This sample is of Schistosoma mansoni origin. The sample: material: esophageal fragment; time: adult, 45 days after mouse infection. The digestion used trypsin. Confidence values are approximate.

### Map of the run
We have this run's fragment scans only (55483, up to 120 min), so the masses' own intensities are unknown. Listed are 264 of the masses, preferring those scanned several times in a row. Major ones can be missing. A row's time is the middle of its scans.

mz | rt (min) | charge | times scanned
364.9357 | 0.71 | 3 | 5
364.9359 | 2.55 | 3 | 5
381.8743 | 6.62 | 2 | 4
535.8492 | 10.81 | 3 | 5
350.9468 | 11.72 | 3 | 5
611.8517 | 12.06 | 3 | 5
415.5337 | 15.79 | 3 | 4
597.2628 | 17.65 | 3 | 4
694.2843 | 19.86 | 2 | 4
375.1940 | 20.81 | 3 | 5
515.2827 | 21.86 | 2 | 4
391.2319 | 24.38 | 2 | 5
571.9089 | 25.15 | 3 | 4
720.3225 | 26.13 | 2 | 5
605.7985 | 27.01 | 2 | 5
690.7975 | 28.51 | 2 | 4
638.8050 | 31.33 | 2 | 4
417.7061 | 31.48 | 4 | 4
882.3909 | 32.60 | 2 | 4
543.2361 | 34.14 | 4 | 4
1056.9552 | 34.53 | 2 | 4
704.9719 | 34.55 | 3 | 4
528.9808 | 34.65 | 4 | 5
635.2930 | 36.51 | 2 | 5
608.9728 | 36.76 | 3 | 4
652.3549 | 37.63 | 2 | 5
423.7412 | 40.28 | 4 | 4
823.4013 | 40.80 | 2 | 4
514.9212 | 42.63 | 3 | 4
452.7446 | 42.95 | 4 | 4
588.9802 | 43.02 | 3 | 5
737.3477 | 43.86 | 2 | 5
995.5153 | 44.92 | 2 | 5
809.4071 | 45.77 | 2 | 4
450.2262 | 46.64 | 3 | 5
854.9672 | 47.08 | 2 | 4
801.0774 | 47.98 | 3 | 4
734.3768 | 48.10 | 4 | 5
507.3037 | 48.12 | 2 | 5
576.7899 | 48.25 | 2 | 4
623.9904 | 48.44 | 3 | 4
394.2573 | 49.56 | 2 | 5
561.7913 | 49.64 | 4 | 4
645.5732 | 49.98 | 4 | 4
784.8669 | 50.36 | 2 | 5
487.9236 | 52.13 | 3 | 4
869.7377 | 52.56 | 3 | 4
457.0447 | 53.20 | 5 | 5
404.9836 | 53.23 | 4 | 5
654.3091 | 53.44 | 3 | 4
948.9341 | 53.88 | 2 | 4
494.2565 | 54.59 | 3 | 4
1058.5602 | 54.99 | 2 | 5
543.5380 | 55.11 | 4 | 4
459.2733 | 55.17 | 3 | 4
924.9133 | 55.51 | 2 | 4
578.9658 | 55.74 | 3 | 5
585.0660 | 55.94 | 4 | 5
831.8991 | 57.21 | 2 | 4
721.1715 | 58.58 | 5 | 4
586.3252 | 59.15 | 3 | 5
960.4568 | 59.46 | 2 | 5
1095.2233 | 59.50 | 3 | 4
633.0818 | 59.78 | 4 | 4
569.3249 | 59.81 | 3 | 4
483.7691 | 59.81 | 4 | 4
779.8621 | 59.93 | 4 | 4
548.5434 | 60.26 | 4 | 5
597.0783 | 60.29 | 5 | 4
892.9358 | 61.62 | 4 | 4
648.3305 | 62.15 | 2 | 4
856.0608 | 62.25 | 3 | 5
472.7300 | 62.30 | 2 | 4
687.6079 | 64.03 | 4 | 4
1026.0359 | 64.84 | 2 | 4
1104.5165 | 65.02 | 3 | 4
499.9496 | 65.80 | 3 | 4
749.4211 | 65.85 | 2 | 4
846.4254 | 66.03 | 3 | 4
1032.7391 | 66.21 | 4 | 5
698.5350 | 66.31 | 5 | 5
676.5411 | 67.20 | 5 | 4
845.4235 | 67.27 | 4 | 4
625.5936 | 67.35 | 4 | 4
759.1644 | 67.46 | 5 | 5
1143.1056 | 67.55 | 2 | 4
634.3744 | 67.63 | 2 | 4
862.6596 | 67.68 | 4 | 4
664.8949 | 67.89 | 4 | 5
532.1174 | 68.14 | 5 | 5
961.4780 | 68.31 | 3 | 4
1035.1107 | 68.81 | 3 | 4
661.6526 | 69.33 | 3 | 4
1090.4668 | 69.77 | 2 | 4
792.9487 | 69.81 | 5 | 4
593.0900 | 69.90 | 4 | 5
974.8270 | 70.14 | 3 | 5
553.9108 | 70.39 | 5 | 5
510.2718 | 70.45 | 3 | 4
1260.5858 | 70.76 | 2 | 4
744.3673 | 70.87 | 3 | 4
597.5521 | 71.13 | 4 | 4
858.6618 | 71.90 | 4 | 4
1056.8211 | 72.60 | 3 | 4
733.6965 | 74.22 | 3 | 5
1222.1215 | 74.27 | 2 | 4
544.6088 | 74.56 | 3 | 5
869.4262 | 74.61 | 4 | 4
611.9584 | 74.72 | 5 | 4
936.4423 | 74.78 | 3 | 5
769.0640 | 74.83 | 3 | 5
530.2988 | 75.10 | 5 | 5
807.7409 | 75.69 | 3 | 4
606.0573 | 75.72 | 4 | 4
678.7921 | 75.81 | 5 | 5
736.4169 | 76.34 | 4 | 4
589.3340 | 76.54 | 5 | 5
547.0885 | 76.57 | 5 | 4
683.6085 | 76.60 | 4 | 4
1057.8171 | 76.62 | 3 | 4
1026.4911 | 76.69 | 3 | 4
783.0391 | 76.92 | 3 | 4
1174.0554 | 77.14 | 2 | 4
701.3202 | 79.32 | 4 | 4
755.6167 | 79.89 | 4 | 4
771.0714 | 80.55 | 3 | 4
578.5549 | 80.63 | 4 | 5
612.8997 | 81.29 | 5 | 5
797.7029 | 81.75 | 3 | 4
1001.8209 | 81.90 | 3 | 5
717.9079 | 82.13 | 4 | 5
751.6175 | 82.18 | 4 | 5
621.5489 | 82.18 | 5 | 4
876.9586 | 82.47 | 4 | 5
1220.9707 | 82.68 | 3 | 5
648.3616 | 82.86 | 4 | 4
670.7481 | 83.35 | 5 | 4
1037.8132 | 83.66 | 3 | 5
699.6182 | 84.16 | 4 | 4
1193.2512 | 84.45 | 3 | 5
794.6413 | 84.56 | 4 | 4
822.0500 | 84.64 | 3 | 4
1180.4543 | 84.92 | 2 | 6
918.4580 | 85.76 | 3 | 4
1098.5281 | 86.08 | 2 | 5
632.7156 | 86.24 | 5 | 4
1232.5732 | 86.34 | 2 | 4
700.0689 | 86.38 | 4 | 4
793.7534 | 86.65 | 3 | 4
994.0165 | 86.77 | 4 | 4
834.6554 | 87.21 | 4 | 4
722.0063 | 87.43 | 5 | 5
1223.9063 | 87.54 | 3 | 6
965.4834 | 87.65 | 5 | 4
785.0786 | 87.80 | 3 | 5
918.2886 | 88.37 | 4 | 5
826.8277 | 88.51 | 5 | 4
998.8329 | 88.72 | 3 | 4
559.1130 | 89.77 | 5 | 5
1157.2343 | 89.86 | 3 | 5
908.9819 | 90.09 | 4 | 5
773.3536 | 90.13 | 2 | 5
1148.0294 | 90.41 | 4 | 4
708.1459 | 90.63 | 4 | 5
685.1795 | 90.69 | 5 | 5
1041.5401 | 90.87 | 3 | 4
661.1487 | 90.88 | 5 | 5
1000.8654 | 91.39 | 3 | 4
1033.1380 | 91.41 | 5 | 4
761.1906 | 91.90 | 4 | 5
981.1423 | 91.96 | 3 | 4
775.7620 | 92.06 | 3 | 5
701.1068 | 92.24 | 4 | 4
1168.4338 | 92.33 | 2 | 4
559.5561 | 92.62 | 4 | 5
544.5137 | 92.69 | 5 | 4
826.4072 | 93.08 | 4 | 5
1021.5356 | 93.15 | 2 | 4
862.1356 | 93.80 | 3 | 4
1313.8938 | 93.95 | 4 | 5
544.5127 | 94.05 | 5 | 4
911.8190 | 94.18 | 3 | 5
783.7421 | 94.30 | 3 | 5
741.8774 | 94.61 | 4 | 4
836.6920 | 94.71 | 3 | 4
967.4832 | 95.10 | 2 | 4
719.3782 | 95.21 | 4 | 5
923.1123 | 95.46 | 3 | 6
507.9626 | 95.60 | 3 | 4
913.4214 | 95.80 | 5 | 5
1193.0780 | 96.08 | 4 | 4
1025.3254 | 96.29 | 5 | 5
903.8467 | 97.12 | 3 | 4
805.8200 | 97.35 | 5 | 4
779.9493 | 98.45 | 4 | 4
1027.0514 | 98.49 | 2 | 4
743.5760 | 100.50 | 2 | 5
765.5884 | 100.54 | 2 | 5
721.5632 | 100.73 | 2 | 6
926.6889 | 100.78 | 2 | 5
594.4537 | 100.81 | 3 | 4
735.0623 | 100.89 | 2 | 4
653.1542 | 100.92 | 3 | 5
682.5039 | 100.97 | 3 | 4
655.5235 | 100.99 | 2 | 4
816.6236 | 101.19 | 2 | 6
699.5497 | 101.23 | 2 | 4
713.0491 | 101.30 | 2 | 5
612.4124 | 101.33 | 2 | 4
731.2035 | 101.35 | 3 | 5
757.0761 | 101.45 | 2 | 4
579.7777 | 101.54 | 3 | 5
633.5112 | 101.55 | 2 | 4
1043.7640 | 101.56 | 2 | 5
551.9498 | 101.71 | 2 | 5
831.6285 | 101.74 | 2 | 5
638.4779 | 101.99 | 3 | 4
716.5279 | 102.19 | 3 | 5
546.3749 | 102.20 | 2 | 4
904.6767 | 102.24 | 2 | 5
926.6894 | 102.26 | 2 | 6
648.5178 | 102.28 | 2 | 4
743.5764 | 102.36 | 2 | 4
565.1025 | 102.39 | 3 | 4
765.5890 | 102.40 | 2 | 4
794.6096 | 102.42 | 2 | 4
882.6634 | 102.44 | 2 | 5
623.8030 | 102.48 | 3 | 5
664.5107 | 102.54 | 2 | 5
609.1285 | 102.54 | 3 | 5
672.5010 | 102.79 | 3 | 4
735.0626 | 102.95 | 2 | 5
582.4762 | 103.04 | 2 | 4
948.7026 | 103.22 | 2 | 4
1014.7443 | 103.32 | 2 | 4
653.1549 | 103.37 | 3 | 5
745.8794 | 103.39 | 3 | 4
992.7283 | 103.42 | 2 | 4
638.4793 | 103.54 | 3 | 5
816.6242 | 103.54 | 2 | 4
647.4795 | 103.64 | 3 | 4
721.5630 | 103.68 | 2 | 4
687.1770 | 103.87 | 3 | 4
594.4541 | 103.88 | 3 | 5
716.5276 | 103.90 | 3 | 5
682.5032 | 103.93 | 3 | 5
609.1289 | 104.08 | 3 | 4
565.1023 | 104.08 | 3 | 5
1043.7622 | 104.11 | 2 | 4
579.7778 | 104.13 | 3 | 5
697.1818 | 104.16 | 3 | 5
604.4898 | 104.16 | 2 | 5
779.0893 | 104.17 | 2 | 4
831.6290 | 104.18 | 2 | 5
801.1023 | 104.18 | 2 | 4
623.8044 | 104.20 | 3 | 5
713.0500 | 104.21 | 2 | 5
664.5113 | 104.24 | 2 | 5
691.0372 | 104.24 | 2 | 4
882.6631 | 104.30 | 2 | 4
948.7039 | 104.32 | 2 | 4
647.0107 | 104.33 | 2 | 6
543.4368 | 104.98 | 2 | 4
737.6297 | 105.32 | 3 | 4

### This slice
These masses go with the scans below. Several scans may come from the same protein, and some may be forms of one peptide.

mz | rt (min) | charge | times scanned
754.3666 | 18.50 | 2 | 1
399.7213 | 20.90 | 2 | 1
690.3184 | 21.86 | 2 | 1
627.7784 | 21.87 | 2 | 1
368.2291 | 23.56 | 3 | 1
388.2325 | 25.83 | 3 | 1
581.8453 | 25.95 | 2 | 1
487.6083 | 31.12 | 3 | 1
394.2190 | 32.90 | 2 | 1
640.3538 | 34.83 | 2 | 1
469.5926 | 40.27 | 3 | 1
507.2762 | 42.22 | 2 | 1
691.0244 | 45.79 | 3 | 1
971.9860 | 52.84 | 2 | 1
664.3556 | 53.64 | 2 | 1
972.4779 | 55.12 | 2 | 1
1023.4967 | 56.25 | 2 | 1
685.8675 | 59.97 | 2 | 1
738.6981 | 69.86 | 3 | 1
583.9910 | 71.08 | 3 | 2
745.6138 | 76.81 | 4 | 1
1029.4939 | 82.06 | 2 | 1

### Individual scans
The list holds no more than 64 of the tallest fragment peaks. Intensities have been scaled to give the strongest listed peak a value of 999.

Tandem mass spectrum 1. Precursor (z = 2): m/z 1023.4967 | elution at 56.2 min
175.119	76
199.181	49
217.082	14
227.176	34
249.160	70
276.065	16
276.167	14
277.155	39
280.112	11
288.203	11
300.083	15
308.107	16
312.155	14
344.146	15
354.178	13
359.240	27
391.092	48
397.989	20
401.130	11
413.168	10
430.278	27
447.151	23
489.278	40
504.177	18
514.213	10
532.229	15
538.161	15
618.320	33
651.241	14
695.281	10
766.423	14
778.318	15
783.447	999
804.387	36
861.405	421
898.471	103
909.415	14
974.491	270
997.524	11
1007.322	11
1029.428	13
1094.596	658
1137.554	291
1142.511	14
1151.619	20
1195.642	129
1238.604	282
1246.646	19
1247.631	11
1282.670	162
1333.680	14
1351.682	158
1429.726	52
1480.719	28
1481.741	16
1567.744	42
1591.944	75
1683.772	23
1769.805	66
Assigned peaks: y_8 (861.405), y_10 (1137.554), y_11 (1238.604), y_9 (974.491), y_12 (1351.682), y_1 (175.119), a_2 (249.160), y_16 (1769.805), y_14 (1567.744), y_4 (489.278), b_2 (277.155), y_7 (804.387), y_5 (618.320), y_13 (1480.719), b_8 (909.415), y_12-18 (1333.680), int(SE) (217.082), y_2 (276.167), b_6 (695.281)
Leading candidate: YLSDSELTYLGGEENVTR
Confidence: 90%
From: Putative rab6 gtpase activating protein, gapcena (Rabgap1 protein) (A0A3Q0KBZ7)

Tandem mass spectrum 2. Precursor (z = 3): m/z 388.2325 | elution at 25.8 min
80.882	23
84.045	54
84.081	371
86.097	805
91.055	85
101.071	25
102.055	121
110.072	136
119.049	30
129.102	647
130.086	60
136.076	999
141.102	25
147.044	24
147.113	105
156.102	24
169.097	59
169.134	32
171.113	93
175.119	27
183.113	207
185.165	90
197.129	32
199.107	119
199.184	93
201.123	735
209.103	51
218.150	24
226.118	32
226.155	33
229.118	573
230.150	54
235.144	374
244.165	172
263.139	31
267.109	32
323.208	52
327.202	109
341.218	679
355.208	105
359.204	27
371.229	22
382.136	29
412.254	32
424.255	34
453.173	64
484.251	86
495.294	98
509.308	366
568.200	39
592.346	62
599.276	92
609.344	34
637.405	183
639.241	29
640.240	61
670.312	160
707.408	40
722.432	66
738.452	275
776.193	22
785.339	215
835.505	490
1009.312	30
Assigned peaks: a_2 (201.123), y_3 (341.218), y_1-18 (129.102), b_2 (229.118), y_8 (835.505), imm(K-17) (84.081), y_5 (509.308), y_7 (738.452), y_6 (637.405), y_2 (244.165), imm(E) (102.055), int(PTK) (327.202), y_1 (147.113), y_10^3+ (355.208), int(PTKPA) (495.294), y_3^2+ (171.113), int(PTKPAP) (592.346), y_1-17 (130.086), imm(E-18) (84.045), y_3-18 (323.208), int(PTKP) (424.255), y_2-18 (226.155), y_4 (412.254)
Leading candidate: VEVPTKPAPPK
Confidence: 99%
From: Ribosomal protein L19 (A0A5K4FF17)

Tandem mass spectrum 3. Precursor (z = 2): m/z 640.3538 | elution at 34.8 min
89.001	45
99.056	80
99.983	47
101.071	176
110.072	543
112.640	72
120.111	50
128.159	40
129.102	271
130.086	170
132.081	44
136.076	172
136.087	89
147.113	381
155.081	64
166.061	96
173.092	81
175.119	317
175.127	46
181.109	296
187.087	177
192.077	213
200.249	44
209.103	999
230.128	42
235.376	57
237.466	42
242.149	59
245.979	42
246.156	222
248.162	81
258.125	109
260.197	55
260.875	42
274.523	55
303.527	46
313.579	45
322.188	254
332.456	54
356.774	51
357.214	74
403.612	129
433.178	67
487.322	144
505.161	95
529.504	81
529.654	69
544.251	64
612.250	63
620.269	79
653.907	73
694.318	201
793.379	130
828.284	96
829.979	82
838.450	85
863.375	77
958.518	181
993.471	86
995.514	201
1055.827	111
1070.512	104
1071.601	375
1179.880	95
Assigned peaks: b_2 (209.103), imm(H) (110.072), y_1 (147.113), y_9 (1071.601), a_2 (181.109), y_1-18 (129.102), b_3 (322.188), b_6 (694.318), y_8 (958.518), imm(Q) (101.071), y_1-17 (130.086), y_4 (487.322), b_7 (793.379), y_3-17 (357.214), int(LQ) (242.149)
Leading candidate: AHLENEVLQVK
Confidence: 99%
From: Putative rab6 gtpase activating protein, gapcena (Rabgap1 protein) (A0A3Q0KBZ7)

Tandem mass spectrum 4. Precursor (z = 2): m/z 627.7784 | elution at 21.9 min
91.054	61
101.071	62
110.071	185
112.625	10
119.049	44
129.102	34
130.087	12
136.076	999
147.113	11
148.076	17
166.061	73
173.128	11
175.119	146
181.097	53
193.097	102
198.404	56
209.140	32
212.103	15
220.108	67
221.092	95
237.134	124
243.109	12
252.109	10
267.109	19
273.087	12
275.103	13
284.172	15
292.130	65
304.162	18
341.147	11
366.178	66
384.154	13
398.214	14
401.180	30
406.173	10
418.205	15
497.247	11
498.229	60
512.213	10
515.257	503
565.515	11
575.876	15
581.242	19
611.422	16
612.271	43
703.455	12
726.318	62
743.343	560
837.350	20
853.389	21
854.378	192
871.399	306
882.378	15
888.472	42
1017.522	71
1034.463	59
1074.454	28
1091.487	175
Assigned peaks: imm(Y) (136.076), y_6 (743.343), y_4 (515.257), y_7 (871.399), y_7-17 (854.378), y_9 (1091.487), y_1 (175.119), a_2 (193.097), b_2 (221.092), int(YQ) (292.130), y_6-17 (726.318), imm(Q) (101.071), y_4-17 (498.229), y_8 (1034.463), y_5-17 (612.271), y_3-17 (401.180), y_9-17 (1074.454), y_7-18 (853.389), b_7 (837.350), y_2 (304.162), y_3 (418.205), int(NP) (212.103), b_3 (384.154), int(QN) (243.109), int(PNE) (341.147), y_4-18 (497.247), b_4 (512.213), int(YQN) (406.173)
Leading candidate: YGYQNNPNER
Confidence: 99%
From: Essential myosin light chain (Q26572)

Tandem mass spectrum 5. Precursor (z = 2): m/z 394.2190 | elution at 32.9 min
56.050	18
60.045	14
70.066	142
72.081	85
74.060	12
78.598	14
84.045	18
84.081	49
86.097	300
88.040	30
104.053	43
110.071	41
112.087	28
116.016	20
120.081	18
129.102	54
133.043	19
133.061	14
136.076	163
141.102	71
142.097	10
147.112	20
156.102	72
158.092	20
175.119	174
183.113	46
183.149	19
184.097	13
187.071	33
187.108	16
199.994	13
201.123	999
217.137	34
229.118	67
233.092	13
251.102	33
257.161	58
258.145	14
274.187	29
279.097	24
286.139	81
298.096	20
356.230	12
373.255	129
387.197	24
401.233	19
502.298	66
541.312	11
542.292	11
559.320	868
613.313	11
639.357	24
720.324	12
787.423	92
Assigned peaks: a_2 (201.123), y_5 (559.320), imm(L/I) (86.097), y_1 (175.119), y_3 (373.255), imm(V) (72.081), b_3 (286.139), b_2 (229.118), y_4 (502.298), y_2-17 (257.161), int(GE) (187.071), a_1 (88.040), y_2 (274.187), imm(R-17) (112.087), y_1-17 (158.092), imm(E-18) (84.045), a_3 (258.145), y_3-17 (356.230), b_6 (613.313), y_5-17 (542.292), y_5-18 (541.312)
Leading candidate: DIGEVVR
Confidence: 99%
From: Essential myosin light chain (Q26572)

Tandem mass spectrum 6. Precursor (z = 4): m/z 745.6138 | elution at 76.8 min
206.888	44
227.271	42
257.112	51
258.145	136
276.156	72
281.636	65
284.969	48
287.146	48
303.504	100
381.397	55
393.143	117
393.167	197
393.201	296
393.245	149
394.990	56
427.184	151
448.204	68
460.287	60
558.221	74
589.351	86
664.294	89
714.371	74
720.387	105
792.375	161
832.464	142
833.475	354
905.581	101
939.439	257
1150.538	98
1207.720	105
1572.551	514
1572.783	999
Assigned peaks: y_13 (1572.783), y_8 (939.439), y_7 (792.375), y_2-18 (258.145), b_6 (714.371), y_2 (276.156), y_4 (448.204), b_2 (257.112)
Leading candidate: (ac)-VDLSEKDLNDVHEMFLLFDTKGDEK
Confidence: 90%
From: Essential myosin light chain (Q26572)

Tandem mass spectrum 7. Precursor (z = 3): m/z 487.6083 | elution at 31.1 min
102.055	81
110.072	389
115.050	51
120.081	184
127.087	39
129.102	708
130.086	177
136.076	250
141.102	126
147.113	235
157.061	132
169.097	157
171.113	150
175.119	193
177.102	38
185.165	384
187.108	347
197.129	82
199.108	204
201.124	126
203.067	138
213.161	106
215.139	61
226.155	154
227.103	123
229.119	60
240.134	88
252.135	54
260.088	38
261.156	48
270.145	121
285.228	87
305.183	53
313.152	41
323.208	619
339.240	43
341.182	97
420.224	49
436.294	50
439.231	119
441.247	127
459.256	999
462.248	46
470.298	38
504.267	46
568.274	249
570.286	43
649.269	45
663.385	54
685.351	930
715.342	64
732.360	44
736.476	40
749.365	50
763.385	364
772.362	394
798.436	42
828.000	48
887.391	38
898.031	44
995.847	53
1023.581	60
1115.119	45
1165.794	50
Assigned peaks: y_5 (459.256), y_7 (685.351), y_1-18 (129.102), int(PPK) (323.208), y_1 (147.113), b_2 (199.108), y_1-17 (130.086), a_2 (171.113), y_5-18 (441.247), y_2-17 (201.124), b_3 (270.145), b_4 (341.182), int(PAA) (240.134), imm(E) (102.055), y_10 (1023.581), b_7 (663.385), b_3-18 (252.135), y_3 (305.183), int(PPKI) (436.294), b_5-18 (420.224), y_6-18 (570.286), int(PKI) (339.240), y_8 (798.436), int(PGSA) (313.152)
Leading candidate: TPAAPPKIPEPGSAK
Confidence: 99%
From: Ribosomal protein L19 (A0A5K4FF17)

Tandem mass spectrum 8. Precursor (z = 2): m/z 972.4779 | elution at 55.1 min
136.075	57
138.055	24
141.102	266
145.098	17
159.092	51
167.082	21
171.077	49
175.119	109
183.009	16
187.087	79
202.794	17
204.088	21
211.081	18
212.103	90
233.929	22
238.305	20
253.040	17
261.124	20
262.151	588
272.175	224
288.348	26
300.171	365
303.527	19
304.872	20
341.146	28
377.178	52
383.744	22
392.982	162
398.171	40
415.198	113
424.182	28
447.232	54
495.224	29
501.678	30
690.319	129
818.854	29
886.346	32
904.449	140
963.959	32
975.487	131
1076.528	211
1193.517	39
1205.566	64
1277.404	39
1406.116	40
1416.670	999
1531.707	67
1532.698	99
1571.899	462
Assigned peaks: y_13 (1416.670), y_2 (262.151), b_2 (300.171), a_2 (272.175), y_10 (1076.528), y_8 (904.449), y_9 (975.487), y_6 (690.319), int(WLD) (415.198), y_1 (175.119), y_14 13C (1532.698), int(PN) (212.103), y_14 (1531.707), y_11 (1205.566), y_3 (377.178), imm(W) (159.092), precursor-17^2+ (963.959), int(PNE) (341.146)
Leading candidate: IWLDPNETATIQNAN(deam)SR
Confidence: 90%
Could also be: IWLDPNETATIQN(deam)ANSR (5%)
Localization is not certain.
From: Ribosomal protein L19 (A0A5K4FF17)

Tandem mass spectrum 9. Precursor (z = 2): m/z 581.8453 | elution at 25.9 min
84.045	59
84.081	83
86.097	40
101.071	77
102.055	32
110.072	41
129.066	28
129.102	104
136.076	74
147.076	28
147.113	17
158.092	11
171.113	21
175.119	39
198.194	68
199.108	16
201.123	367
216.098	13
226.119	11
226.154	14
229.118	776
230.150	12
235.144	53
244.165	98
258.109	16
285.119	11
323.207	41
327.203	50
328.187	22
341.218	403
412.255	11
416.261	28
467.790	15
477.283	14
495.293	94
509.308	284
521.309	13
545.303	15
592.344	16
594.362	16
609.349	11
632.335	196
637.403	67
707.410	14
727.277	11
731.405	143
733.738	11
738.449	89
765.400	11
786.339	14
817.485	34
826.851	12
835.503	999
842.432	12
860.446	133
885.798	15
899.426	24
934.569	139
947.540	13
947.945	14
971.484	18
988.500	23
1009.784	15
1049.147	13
Same neutral mass as scan 2, at another charge and at about the same time. Recurring here: that scan's y_1, y_2, y_3, y_4, y_5, y_6, y_7 and y_8.
Assigned peaks: y_8 (835.503), b_2 (229.118), y_3 (341.218), a_2 (201.123), y_5 (509.308), y_9 (934.569), y_1-18 (129.102), y_2 (244.165), int(PTKPA) (495.293), y_7 (738.449), imm(K-17) (84.081), y_6 (637.403), imm(E-18) (84.045), int(PTK) (327.203), y_3-18 (323.207), y_8-18 (817.485), imm(E) (102.055), b_3 (328.187), int(PT-28) (171.113), y_1 (147.113), int(PT) (199.108), int(PTKPAP) (592.344), y_9^2+ (467.790), y_2-18 (226.154), int(TK) (230.150), y_4 (412.255)
Leading candidate: VEVPTKPAPPK
Confidence: 99%
From: Ribosomal protein L19 (A0A5K4FF17)
Looks chimeric with: SSQEVSELQR (2+, m/z 581.79): y_1 (175.119), y_3 (416.261), y_4 (545.303), y_5 (632.335), y_6 (731.405), y_7 (860.446), y_8 (988.500)

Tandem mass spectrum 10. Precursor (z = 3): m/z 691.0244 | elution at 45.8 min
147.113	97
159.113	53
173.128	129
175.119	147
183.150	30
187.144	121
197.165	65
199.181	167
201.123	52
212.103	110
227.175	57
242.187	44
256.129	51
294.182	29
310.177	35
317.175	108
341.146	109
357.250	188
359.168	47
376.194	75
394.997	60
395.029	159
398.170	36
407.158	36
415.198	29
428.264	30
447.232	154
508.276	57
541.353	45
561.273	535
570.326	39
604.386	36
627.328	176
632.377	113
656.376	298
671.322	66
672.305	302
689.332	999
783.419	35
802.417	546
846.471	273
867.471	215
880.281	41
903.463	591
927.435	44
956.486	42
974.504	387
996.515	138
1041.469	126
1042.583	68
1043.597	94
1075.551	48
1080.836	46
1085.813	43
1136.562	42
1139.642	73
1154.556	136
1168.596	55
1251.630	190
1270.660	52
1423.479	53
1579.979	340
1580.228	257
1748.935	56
Assigned peaks: y_6 (689.332), y_8 (903.463), y_7 (802.417), y_5 (561.273), y_9 (974.504), y_6-17 (672.305), b_5 (656.376), b_7 (867.471), b_11-18 (1251.630), y_4 (447.232), y_1 (175.119), b_8 (996.515), int(PN) (212.103), int(PNE) (341.146), y_3 (376.194), y_6-18 (671.322), b_10 (1168.596), y_10 (1075.551), y_3-17 (359.168), b_4 (541.353), b_2 (242.187), y_9-18 (956.486), b_3 (428.264), int(WLD) (415.198)
Leading candidate: KIWLDPNETATIQNANSR
Confidence: 99%
From: Ribosomal protein L19 (A0A5K4FF17)

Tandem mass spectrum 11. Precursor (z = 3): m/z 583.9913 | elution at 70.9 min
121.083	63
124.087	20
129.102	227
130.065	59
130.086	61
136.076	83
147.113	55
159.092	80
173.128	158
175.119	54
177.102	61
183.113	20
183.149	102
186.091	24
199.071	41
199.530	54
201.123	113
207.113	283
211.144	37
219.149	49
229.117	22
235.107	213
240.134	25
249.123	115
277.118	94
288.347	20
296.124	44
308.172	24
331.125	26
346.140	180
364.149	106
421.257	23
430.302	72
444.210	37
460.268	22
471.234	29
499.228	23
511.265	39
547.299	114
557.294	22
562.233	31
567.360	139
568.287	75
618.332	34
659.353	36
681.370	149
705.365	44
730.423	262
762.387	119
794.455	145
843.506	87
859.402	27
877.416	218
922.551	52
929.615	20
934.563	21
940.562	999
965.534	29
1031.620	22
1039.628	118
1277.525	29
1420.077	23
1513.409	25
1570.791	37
Assigned peaks: y_8 (940.562), y_6 (730.423), y_1-18 (129.102), int(SFE-18) (346.140), a_2 (173.128), int(PIYHGL) (681.370), y_5 (567.360), y_9 (1039.628), b_2 (201.123), int(SFE) (364.149), y_7 (843.506), imm(Y) (136.076), int(PIYHG) (568.287), y_4 (430.302), y_1-17 (130.086), y_1 (147.113), int(PIYH) (511.265), int(IYHG) (471.234), int(HGL) (308.172), int(HGLL) (421.257), b_2-18 (183.113)
Leading candidate: ISFESFVPIYHGLLK
Confidence: 99%
From: Essential myosin light chain (Q26572)

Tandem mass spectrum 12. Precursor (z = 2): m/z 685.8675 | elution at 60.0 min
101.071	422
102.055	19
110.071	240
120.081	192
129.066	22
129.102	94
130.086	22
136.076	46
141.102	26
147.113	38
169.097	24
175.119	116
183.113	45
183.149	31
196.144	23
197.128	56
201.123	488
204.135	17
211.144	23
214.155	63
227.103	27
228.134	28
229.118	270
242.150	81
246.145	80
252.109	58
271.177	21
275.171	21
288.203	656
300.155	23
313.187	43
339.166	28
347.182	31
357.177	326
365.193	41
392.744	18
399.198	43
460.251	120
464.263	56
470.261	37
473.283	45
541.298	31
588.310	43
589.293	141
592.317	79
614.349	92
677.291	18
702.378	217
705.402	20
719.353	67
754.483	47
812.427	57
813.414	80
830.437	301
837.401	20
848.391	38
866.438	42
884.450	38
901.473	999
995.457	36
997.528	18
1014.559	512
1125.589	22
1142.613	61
Assigned peaks: y_8 (901.473), y_2 (288.203), y_9 (1014.559), a_2 (201.123), imm(Q) (101.071), b_3 (357.177), y_7 (830.437), b_2 (229.118), y_6 (702.378), y_5 (589.293), y_4 (460.251), y_1 (175.119), int(LQ) (242.150), y_7-17 (813.414), int(LQ-28) (214.155), y_10 (1142.613), y_7-18 (812.427), int(QIA) (313.187), y_8-17 (884.450), b_4 (470.261), b_5 (541.298), b_3-18 (339.166), int(LEG) (300.155), y_10-17 (1125.589), y_2-17 (271.177), imm(E) (102.055), y_9-17 (997.528)
Leading candidate: DLQIAQLEGDIR
Confidence: 99%
From: DH domain-containing protein (A0A3Q0KRP4)
Looks chimeric with: HNLVQISPEVGEHFDPNIHEAVFQAPLEAGK (5+, m/z 685.35): y_1 (147.113), y_2 (204.135), b_2 (252.109), y_3 (275.171), b_3 (365.193), b_4 (464.263), b_5 (592.317), y_6 (614.349), b_6 (705.402)

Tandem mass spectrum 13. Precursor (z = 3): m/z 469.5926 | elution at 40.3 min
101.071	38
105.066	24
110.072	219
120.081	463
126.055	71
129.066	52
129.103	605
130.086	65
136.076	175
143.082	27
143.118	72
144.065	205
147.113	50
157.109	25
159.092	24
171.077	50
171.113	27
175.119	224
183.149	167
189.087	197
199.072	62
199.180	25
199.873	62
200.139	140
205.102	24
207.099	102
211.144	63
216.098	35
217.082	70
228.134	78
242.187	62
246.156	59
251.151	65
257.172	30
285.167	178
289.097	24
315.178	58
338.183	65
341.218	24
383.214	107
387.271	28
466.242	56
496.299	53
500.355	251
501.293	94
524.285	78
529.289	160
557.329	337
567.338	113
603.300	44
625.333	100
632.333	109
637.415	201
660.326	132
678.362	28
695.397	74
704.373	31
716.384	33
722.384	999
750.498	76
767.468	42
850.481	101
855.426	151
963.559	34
Assigned peaks: y_6 (722.384), y_1 (175.119), a_2 (189.087), imm(Y) (136.076), b_7-17^2+ (383.214), y_7 (850.481), y_5 (625.333), y_4 (524.285), b_2 (217.082), y_2 (338.183), b_2-18 (199.072), y_8 (963.559), y_6-18 (704.373), y_1-18 (157.109), int(NLL) (341.218)
Leading candidate: DTNLLKPTSVYR
Confidence: 99%
From: DH domain-containing protein (A0A3Q0KRP4)
Looks chimeric with: RQPFMFSQC(cam)QAIHAR (4+, m/z 469.98): y_2 (246.156), b_2 (285.167), y_4 (496.299), b_4 (529.289), y_5 (567.338), b_5 (660.326), y_6 (695.397), y_7 (855.426)

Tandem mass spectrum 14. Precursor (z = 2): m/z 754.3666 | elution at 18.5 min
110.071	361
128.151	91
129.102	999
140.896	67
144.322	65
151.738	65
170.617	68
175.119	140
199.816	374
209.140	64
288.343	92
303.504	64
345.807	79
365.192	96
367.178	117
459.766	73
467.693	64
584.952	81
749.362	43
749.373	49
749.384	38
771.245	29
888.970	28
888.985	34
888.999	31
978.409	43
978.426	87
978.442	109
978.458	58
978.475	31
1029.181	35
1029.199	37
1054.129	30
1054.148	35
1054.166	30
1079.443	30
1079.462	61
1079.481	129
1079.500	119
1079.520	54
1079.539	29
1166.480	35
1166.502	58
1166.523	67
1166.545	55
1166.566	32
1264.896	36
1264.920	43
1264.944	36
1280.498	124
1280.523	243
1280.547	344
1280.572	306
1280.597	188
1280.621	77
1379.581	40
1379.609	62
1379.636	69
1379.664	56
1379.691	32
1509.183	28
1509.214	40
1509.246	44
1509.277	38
Assigned peaks: y_11 (1280.572), y_1 (175.119), y_9 (1079.481), y_8 (978.442), y_12 (1379.636), y_10 (1166.523), y_6 (749.373)
Leading candidate: KVNSTNDNNQFAR
Confidence: 90%
From: DH domain-containing protein (A0A3Q0KRP4)

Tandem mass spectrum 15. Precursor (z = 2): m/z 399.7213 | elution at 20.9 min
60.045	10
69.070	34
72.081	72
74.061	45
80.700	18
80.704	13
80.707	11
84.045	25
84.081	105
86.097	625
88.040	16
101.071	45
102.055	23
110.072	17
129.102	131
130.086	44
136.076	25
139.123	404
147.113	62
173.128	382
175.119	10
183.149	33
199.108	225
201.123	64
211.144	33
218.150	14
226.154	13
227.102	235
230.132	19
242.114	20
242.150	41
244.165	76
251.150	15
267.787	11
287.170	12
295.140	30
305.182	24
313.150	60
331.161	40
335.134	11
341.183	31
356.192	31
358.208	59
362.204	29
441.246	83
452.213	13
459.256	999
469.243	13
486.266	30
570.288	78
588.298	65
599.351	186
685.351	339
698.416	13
Against scan 7, this peptide measures about 662.38 Da lighter. Recurring here: scan 7's y_1, y_3, y_5 and y_7.
Assigned peaks: y_5 (459.256), imm(L/I) (86.097), y_7 (685.351), int(PE) (227.102), int(PE-28) (199.108), y_1-18 (129.102), imm(K-17) (84.081), y_5-18 (441.246), y_6-18 (570.288), y_6 (588.298), y_2-17 (201.123), y_1 (147.113), int(PGSA) (313.150), y_1-17 (130.086), a_2 (183.149), b_2 (211.144), y_4 (362.204), imm(E-18) (84.045), y_3 (305.182), imm(E) (102.055), int(PGS) (242.114), y_5^2+ (230.132), y_2 (218.150), y_3-18 (287.170), imm(S) (60.045)
Leading candidate: IPEPGSAK
Confidence: 99%
From: Ribosomal protein L19 (A0A5K4FF17)
Looks chimeric with: TVLQNPK (2+, m/z 400.24): y_2 (244.165), y_3 (358.208), y_4 (486.266), y_5 (599.351), y_6 (698.416)

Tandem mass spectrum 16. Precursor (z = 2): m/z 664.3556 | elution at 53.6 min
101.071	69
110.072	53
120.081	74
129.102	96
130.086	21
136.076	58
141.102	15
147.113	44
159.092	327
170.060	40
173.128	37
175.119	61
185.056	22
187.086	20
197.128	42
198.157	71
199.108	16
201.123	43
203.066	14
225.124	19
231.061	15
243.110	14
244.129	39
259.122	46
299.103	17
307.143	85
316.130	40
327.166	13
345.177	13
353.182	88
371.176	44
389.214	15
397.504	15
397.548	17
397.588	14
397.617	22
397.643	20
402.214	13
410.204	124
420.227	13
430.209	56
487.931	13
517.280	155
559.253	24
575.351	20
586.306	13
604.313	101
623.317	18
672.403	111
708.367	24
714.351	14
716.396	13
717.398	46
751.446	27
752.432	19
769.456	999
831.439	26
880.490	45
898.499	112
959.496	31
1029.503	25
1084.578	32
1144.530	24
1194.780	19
Assigned peaks: y_7 (769.456), imm(W) (159.092), y_8 (898.499), y_6 (672.403), y_1 (175.119), b_4 (430.209), y_8-18 (880.490), int(VT) (201.123), int(WE) (316.130), b_3 (244.129), int(VT-28) (173.128), y_9 (1084.578), y_7-18 (751.446), b_5 (559.253), y_5 (575.351), y_7-17 (752.432), a_4 (402.214)
Leading candidate: SGVWEPPSVTLR
Confidence: 99%
From: Putative rab6 gtpase activating protein, gapcena (Rabgap1 protein) (A0A3Q0KBZ7)

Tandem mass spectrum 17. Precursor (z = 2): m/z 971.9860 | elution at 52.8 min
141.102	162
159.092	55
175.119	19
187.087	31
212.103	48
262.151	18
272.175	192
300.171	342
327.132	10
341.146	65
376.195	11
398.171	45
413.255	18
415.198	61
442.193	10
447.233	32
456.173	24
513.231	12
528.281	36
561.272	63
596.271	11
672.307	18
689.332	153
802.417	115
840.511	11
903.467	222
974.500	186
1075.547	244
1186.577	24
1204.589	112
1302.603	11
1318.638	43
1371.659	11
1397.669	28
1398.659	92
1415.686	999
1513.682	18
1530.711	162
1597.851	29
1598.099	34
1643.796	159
Compared with scan 8, the neutral mass is about 0.98 Da lighter. Recurring here: that scan's b_2, y_1 and y_2. Moved by the same mass: scan 8's y_3 to 376.195, y_6 to 689.332, y_8 to 903.467, y_9 to 974.500, y_10 to 1075.547.
Assigned peaks: y_13 (1415.686), b_2 (300.171), y_10 (1075.547), y_8 (903.467), a_2 (272.175), y_9 (974.500), y_14 (1530.711), y_15 (1643.796), y_6 (689.332), y_7 (802.417), y_11 (1204.589), y_13-17 (1398.659), int(PNE) (341.146), y_5 (561.272), int(WLD) (415.198), imm(W) (159.092), int(PN) (212.103), y_12 (1318.638), b_4 (528.281), y_4 (447.233), y_13-18 (1397.669), int(DPNE) (456.173), y_11-18 (1186.577), y_1 (175.119), b_3 (413.255), y_2 (262.151), y_14-17 (1513.682), y_6-17 (672.307), int(PNETA) (513.231), y_3 (376.195), int(DPN) (327.132), int(PNET) (442.193)
Leading candidate: IWLDPNETATIQNANSR
Confidence: 99%
From: Ribosomal protein L19 (A0A5K4FF17)

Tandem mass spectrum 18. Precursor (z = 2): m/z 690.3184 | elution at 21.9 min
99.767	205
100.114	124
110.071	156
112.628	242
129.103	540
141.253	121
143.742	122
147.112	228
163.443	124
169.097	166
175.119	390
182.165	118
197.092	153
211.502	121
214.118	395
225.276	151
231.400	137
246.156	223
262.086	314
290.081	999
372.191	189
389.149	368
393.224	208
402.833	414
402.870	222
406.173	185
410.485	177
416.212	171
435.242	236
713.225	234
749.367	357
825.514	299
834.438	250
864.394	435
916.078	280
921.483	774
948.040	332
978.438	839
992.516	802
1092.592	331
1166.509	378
Compared with scan 14, this peptide measures about 128.10 Da lighter. Shared peaks include scan 14's y_1, y_6, y_8 and y_10.
Assigned peaks: y_8 (978.438), y_7 (864.394), b_2 (214.118), y_1 (175.119), y_10 (1166.509), y_6 (749.367), y_2 (246.156), y_3 (393.224), b_2-17 (197.092)
Leading candidate: VNSTNDNNQFAR
Confidence: 99%
From: DH domain-containing protein (A0A3Q0KRP4)

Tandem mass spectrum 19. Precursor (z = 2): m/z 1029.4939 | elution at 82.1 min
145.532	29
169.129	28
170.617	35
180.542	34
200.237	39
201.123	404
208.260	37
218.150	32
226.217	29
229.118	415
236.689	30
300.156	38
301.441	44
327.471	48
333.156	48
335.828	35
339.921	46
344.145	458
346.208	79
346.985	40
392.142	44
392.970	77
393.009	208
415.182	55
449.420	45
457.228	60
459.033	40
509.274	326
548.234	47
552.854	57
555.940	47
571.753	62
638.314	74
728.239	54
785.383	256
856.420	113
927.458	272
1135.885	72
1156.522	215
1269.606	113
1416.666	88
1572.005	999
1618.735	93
Assigned peaks: b_3 (344.145), b_2 (229.118), a_2 (201.123), y_4 (509.274), y_8 (927.458), y_6 (785.383), y_10 (1156.522), y_7 (856.420), y_11 (1269.606), y_3 (346.208), y_5 (638.314), b_4 (457.228), int(ANF) (333.156), int(DLA) (300.156), y_2 (218.150)
Leading candidate: DIDLANFINDAAFEYQAK
Confidence: 99%
From: 4a-hydroxytetrahydrobiopterin dehydratase (G4VKX2)

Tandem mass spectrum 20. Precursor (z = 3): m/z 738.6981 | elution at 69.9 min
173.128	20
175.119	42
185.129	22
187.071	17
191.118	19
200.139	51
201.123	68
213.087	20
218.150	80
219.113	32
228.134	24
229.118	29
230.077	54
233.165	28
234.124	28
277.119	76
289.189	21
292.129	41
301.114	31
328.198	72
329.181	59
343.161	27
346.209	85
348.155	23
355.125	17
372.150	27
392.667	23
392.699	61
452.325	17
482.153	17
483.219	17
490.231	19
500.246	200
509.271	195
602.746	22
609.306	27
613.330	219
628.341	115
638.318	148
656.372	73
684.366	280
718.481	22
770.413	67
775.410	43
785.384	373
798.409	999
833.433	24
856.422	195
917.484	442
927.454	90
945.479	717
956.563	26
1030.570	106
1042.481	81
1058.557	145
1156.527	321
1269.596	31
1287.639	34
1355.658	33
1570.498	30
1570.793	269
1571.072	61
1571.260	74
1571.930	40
Against scan 19, the neutral mass is about 156.10 Da heavier. Recurring here: scan 19's y_3, y_4, y_5, y_6, y_7, y_8, y_10 and y_11. Moved by the same mass: that scan's b_3 to 500.246 (b_4 here), b_4 to 613.330 (b_5 here).
Assigned peaks: b_7 (798.409), b_8 (945.479), a_8 (917.484), y_6 (785.384), y_10 (1156.527), b_6 (684.366), b_5 (613.330), b_4 (500.246), y_4 (509.271), y_7 (856.422), y_5 (638.318), b_9 (1058.557), a_9 (1030.570), y_8 (927.454), y_3 (346.209), y_9 (1042.481), y_2 (218.150), int(FE) (277.119), a_6 (656.372), y_3-18 (328.198), y_2-17 (201.123), a_7 (770.413), y_3-17 (329.181), int(ND) (230.077), y_2-18 (200.139), int(YQ) (292.129), b_11 (1287.639), int(AF) (219.113), y_11 (1269.596), int(NDA) (301.114), int(DI) (229.118), int(IND) (343.161), int(NDAA) (372.150), int(IN) (228.134), int(AFE) (348.155), int(LA) (185.129), int(AF-28) (191.118), int(FIND) (490.231), b_4-17 (483.219), int(DA) (187.071)
Leading candidate: RDIDLANFINDAAFEYQAK
Confidence: 99%
From: 4a-hydroxytetrahydrobiopterin dehydratase (G4VKX2)

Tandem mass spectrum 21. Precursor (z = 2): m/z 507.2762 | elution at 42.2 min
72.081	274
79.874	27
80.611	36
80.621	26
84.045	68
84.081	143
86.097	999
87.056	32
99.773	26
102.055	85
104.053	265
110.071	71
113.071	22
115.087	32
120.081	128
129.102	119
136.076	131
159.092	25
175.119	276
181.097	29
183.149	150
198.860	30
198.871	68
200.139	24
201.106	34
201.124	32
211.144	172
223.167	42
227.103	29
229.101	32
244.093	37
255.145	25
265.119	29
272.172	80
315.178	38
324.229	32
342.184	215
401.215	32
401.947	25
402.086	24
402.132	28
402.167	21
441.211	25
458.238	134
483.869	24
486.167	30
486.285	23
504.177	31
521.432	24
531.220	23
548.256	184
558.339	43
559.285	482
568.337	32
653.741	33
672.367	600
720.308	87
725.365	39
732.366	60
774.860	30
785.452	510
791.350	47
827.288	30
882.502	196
Assigned peaks: imm(L/I) (86.097), y_6 (672.367), y_7 (785.452), y_5 (559.285), y_1 (175.119), imm(M) (104.053), b_3 (342.184), y_8 (882.502), int(PL) (211.144), int(PL-28) (183.149), y_4 (458.238), imm(E) (102.055), imm(E-18) (84.045), a_2 (201.106), int(PLL) (324.229), y_3 (401.215), b_2 (229.101), int(PE) (227.103), y_4-17 (441.211)
Leading candidate: MPLLTGPER
Confidence: 98%
From: 4a-hydroxytetrahydrobiopterin dehydratase (G4VKX2)

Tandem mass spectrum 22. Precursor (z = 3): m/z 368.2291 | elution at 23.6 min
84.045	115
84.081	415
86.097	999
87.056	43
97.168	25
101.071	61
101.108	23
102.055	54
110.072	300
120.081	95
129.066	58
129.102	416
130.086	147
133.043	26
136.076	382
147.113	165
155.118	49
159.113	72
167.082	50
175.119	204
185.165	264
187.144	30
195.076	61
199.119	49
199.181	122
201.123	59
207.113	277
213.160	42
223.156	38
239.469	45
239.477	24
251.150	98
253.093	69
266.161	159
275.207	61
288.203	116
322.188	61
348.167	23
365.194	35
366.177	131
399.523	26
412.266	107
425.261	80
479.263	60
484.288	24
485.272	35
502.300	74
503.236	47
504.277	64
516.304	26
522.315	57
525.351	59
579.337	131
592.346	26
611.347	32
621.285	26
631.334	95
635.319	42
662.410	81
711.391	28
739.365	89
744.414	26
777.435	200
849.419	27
Assigned peaks: imm(L/I) (86.097), y_1-18 (129.102), imm(K-17) (84.081), imm(H) (110.072), a_2 (185.165), y_6 (777.435), y_1 (147.113), y_1-17 (130.086), int(IDH) (366.177), y_3 (412.266), y_5 (662.410), y_8^2+ (502.300), y_2 (275.207), int(LIDH) (479.263), y_4 (525.351), int(DHIH) (503.236), b_2 (213.160), int(HIHK) (516.304), imm(K) (101.108)
Leading candidate: VLIDHIHKK
Confidence: 99%
From: Ribosomal protein L19 (A0A5K4FF17)

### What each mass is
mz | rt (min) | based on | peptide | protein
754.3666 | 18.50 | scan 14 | KVNSTNDNNQFAR | DH domain-containing protein (A0A3Q0KRP4)
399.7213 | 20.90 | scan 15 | IPEPGSAK | Ribosomal protein L19 (A0A5K4FF17)
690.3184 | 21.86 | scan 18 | VNSTNDNNQFAR | DH domain-containing protein (A0A3Q0KRP4)
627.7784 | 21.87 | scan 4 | YGYQNNPNER | Essential myosin light chain (Q26572)
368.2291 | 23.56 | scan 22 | VLIDHIHKK | Ribosomal protein L19 (A0A5K4FF17)
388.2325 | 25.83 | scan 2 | VEVPTKPAPPK | Ribosomal protein L19 (A0A5K4FF17)
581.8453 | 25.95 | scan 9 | VEVPTKPAPPK | Ribosomal protein L19 (A0A5K4FF17)
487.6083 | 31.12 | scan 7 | TPAAPPKIPEPGSAK | Ribosomal protein L19 (A0A5K4FF17)
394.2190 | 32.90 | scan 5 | DIGEVVR | Essential myosin light chain (Q26572)
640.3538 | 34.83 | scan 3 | AHLENEVLQVK | Putative rab6 gtpase activating protein, gapcena (Rabgap1 protein) (A0A3Q0KBZ7)
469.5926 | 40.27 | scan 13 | DTNLLKPTSVYR | DH domain-containing protein (A0A3Q0KRP4)
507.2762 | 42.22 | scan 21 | MPLLTGPER | 4a-hydroxytetrahydrobiopterin dehydratase (G4VKX2)
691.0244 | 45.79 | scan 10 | KIWLDPNETATIQNANSR | Ribosomal protein L19 (A0A5K4FF17)
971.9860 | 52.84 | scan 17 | IWLDPNETATIQNANSR | Ribosomal protein L19 (A0A5K4FF17)
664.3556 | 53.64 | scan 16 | SGVWEPPSVTLR | Putative rab6 gtpase activating protein, gapcena (Rabgap1 protein) (A0A3Q0KBZ7)
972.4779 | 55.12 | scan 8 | IWLDPNETATIQNAN(deam)SR (site uncertain) | Ribosomal protein L19 (A0A5K4FF17)
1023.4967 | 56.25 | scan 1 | YLSDSELTYLGGEENVTR | Putative rab6 gtpase activating protein, gapcena (Rabgap1 protein) (A0A3Q0KBZ7)
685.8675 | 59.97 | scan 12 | DLQIAQLEGDIR | DH domain-containing protein (A0A3Q0KRP4)
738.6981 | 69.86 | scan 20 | RDIDLANFINDAAFEYQAK | 4a-hydroxytetrahydrobiopterin dehydratase (G4VKX2)
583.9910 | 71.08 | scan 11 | ISFESFVPIYHGLLK | Essential myosin light chain (Q26572)
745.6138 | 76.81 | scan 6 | (ac)-VDLSEKDLNDVHEMFLLFDTKGDEK | Essential myosin light chain (Q26572)
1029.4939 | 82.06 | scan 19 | DIDLANFINDAAFEYQAK | 4a-hydroxytetrahydrobiopterin dehydratase (G4VKX2)

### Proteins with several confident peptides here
- Scans 1, 3 and 16: 3 peptides of Putative rab6 gtpase activating protein, gapcena (Rabgap1 protein) (A0A3Q0KBZ7). These scans cover residues 164-175, 239-256 and 808-818 of its 1010 residues.
- Scans 2, 7, 8, 9, 10, 15, 17 and 22: 6 peptides of Ribosomal protein L19 (A0A5K4FF17). These scans cover residues 22-39, 138-146, 239-249 and 265-279 of its 289 residues.
- Scans 4, 5, 6 and 11: 4 peptides of Essential myosin light chain (Q26572). These scans cover residues 2-26, 31-37 and 51-75 of its 146 residues.
- Scans 12, 13, 14 and 18: 4 peptides of DH domain-containing protein (A0A3Q0KRP4). These scans cover residues 149-160, 488-500 and 630-641 of its 647 residues.
- Scans 19, 20 and 21: 3 peptides of 4a-hydroxytetrahydrobiopterin dehydratase (G4VKX2). These scans cover residues 31-39 and 117-135 of its 135 residues.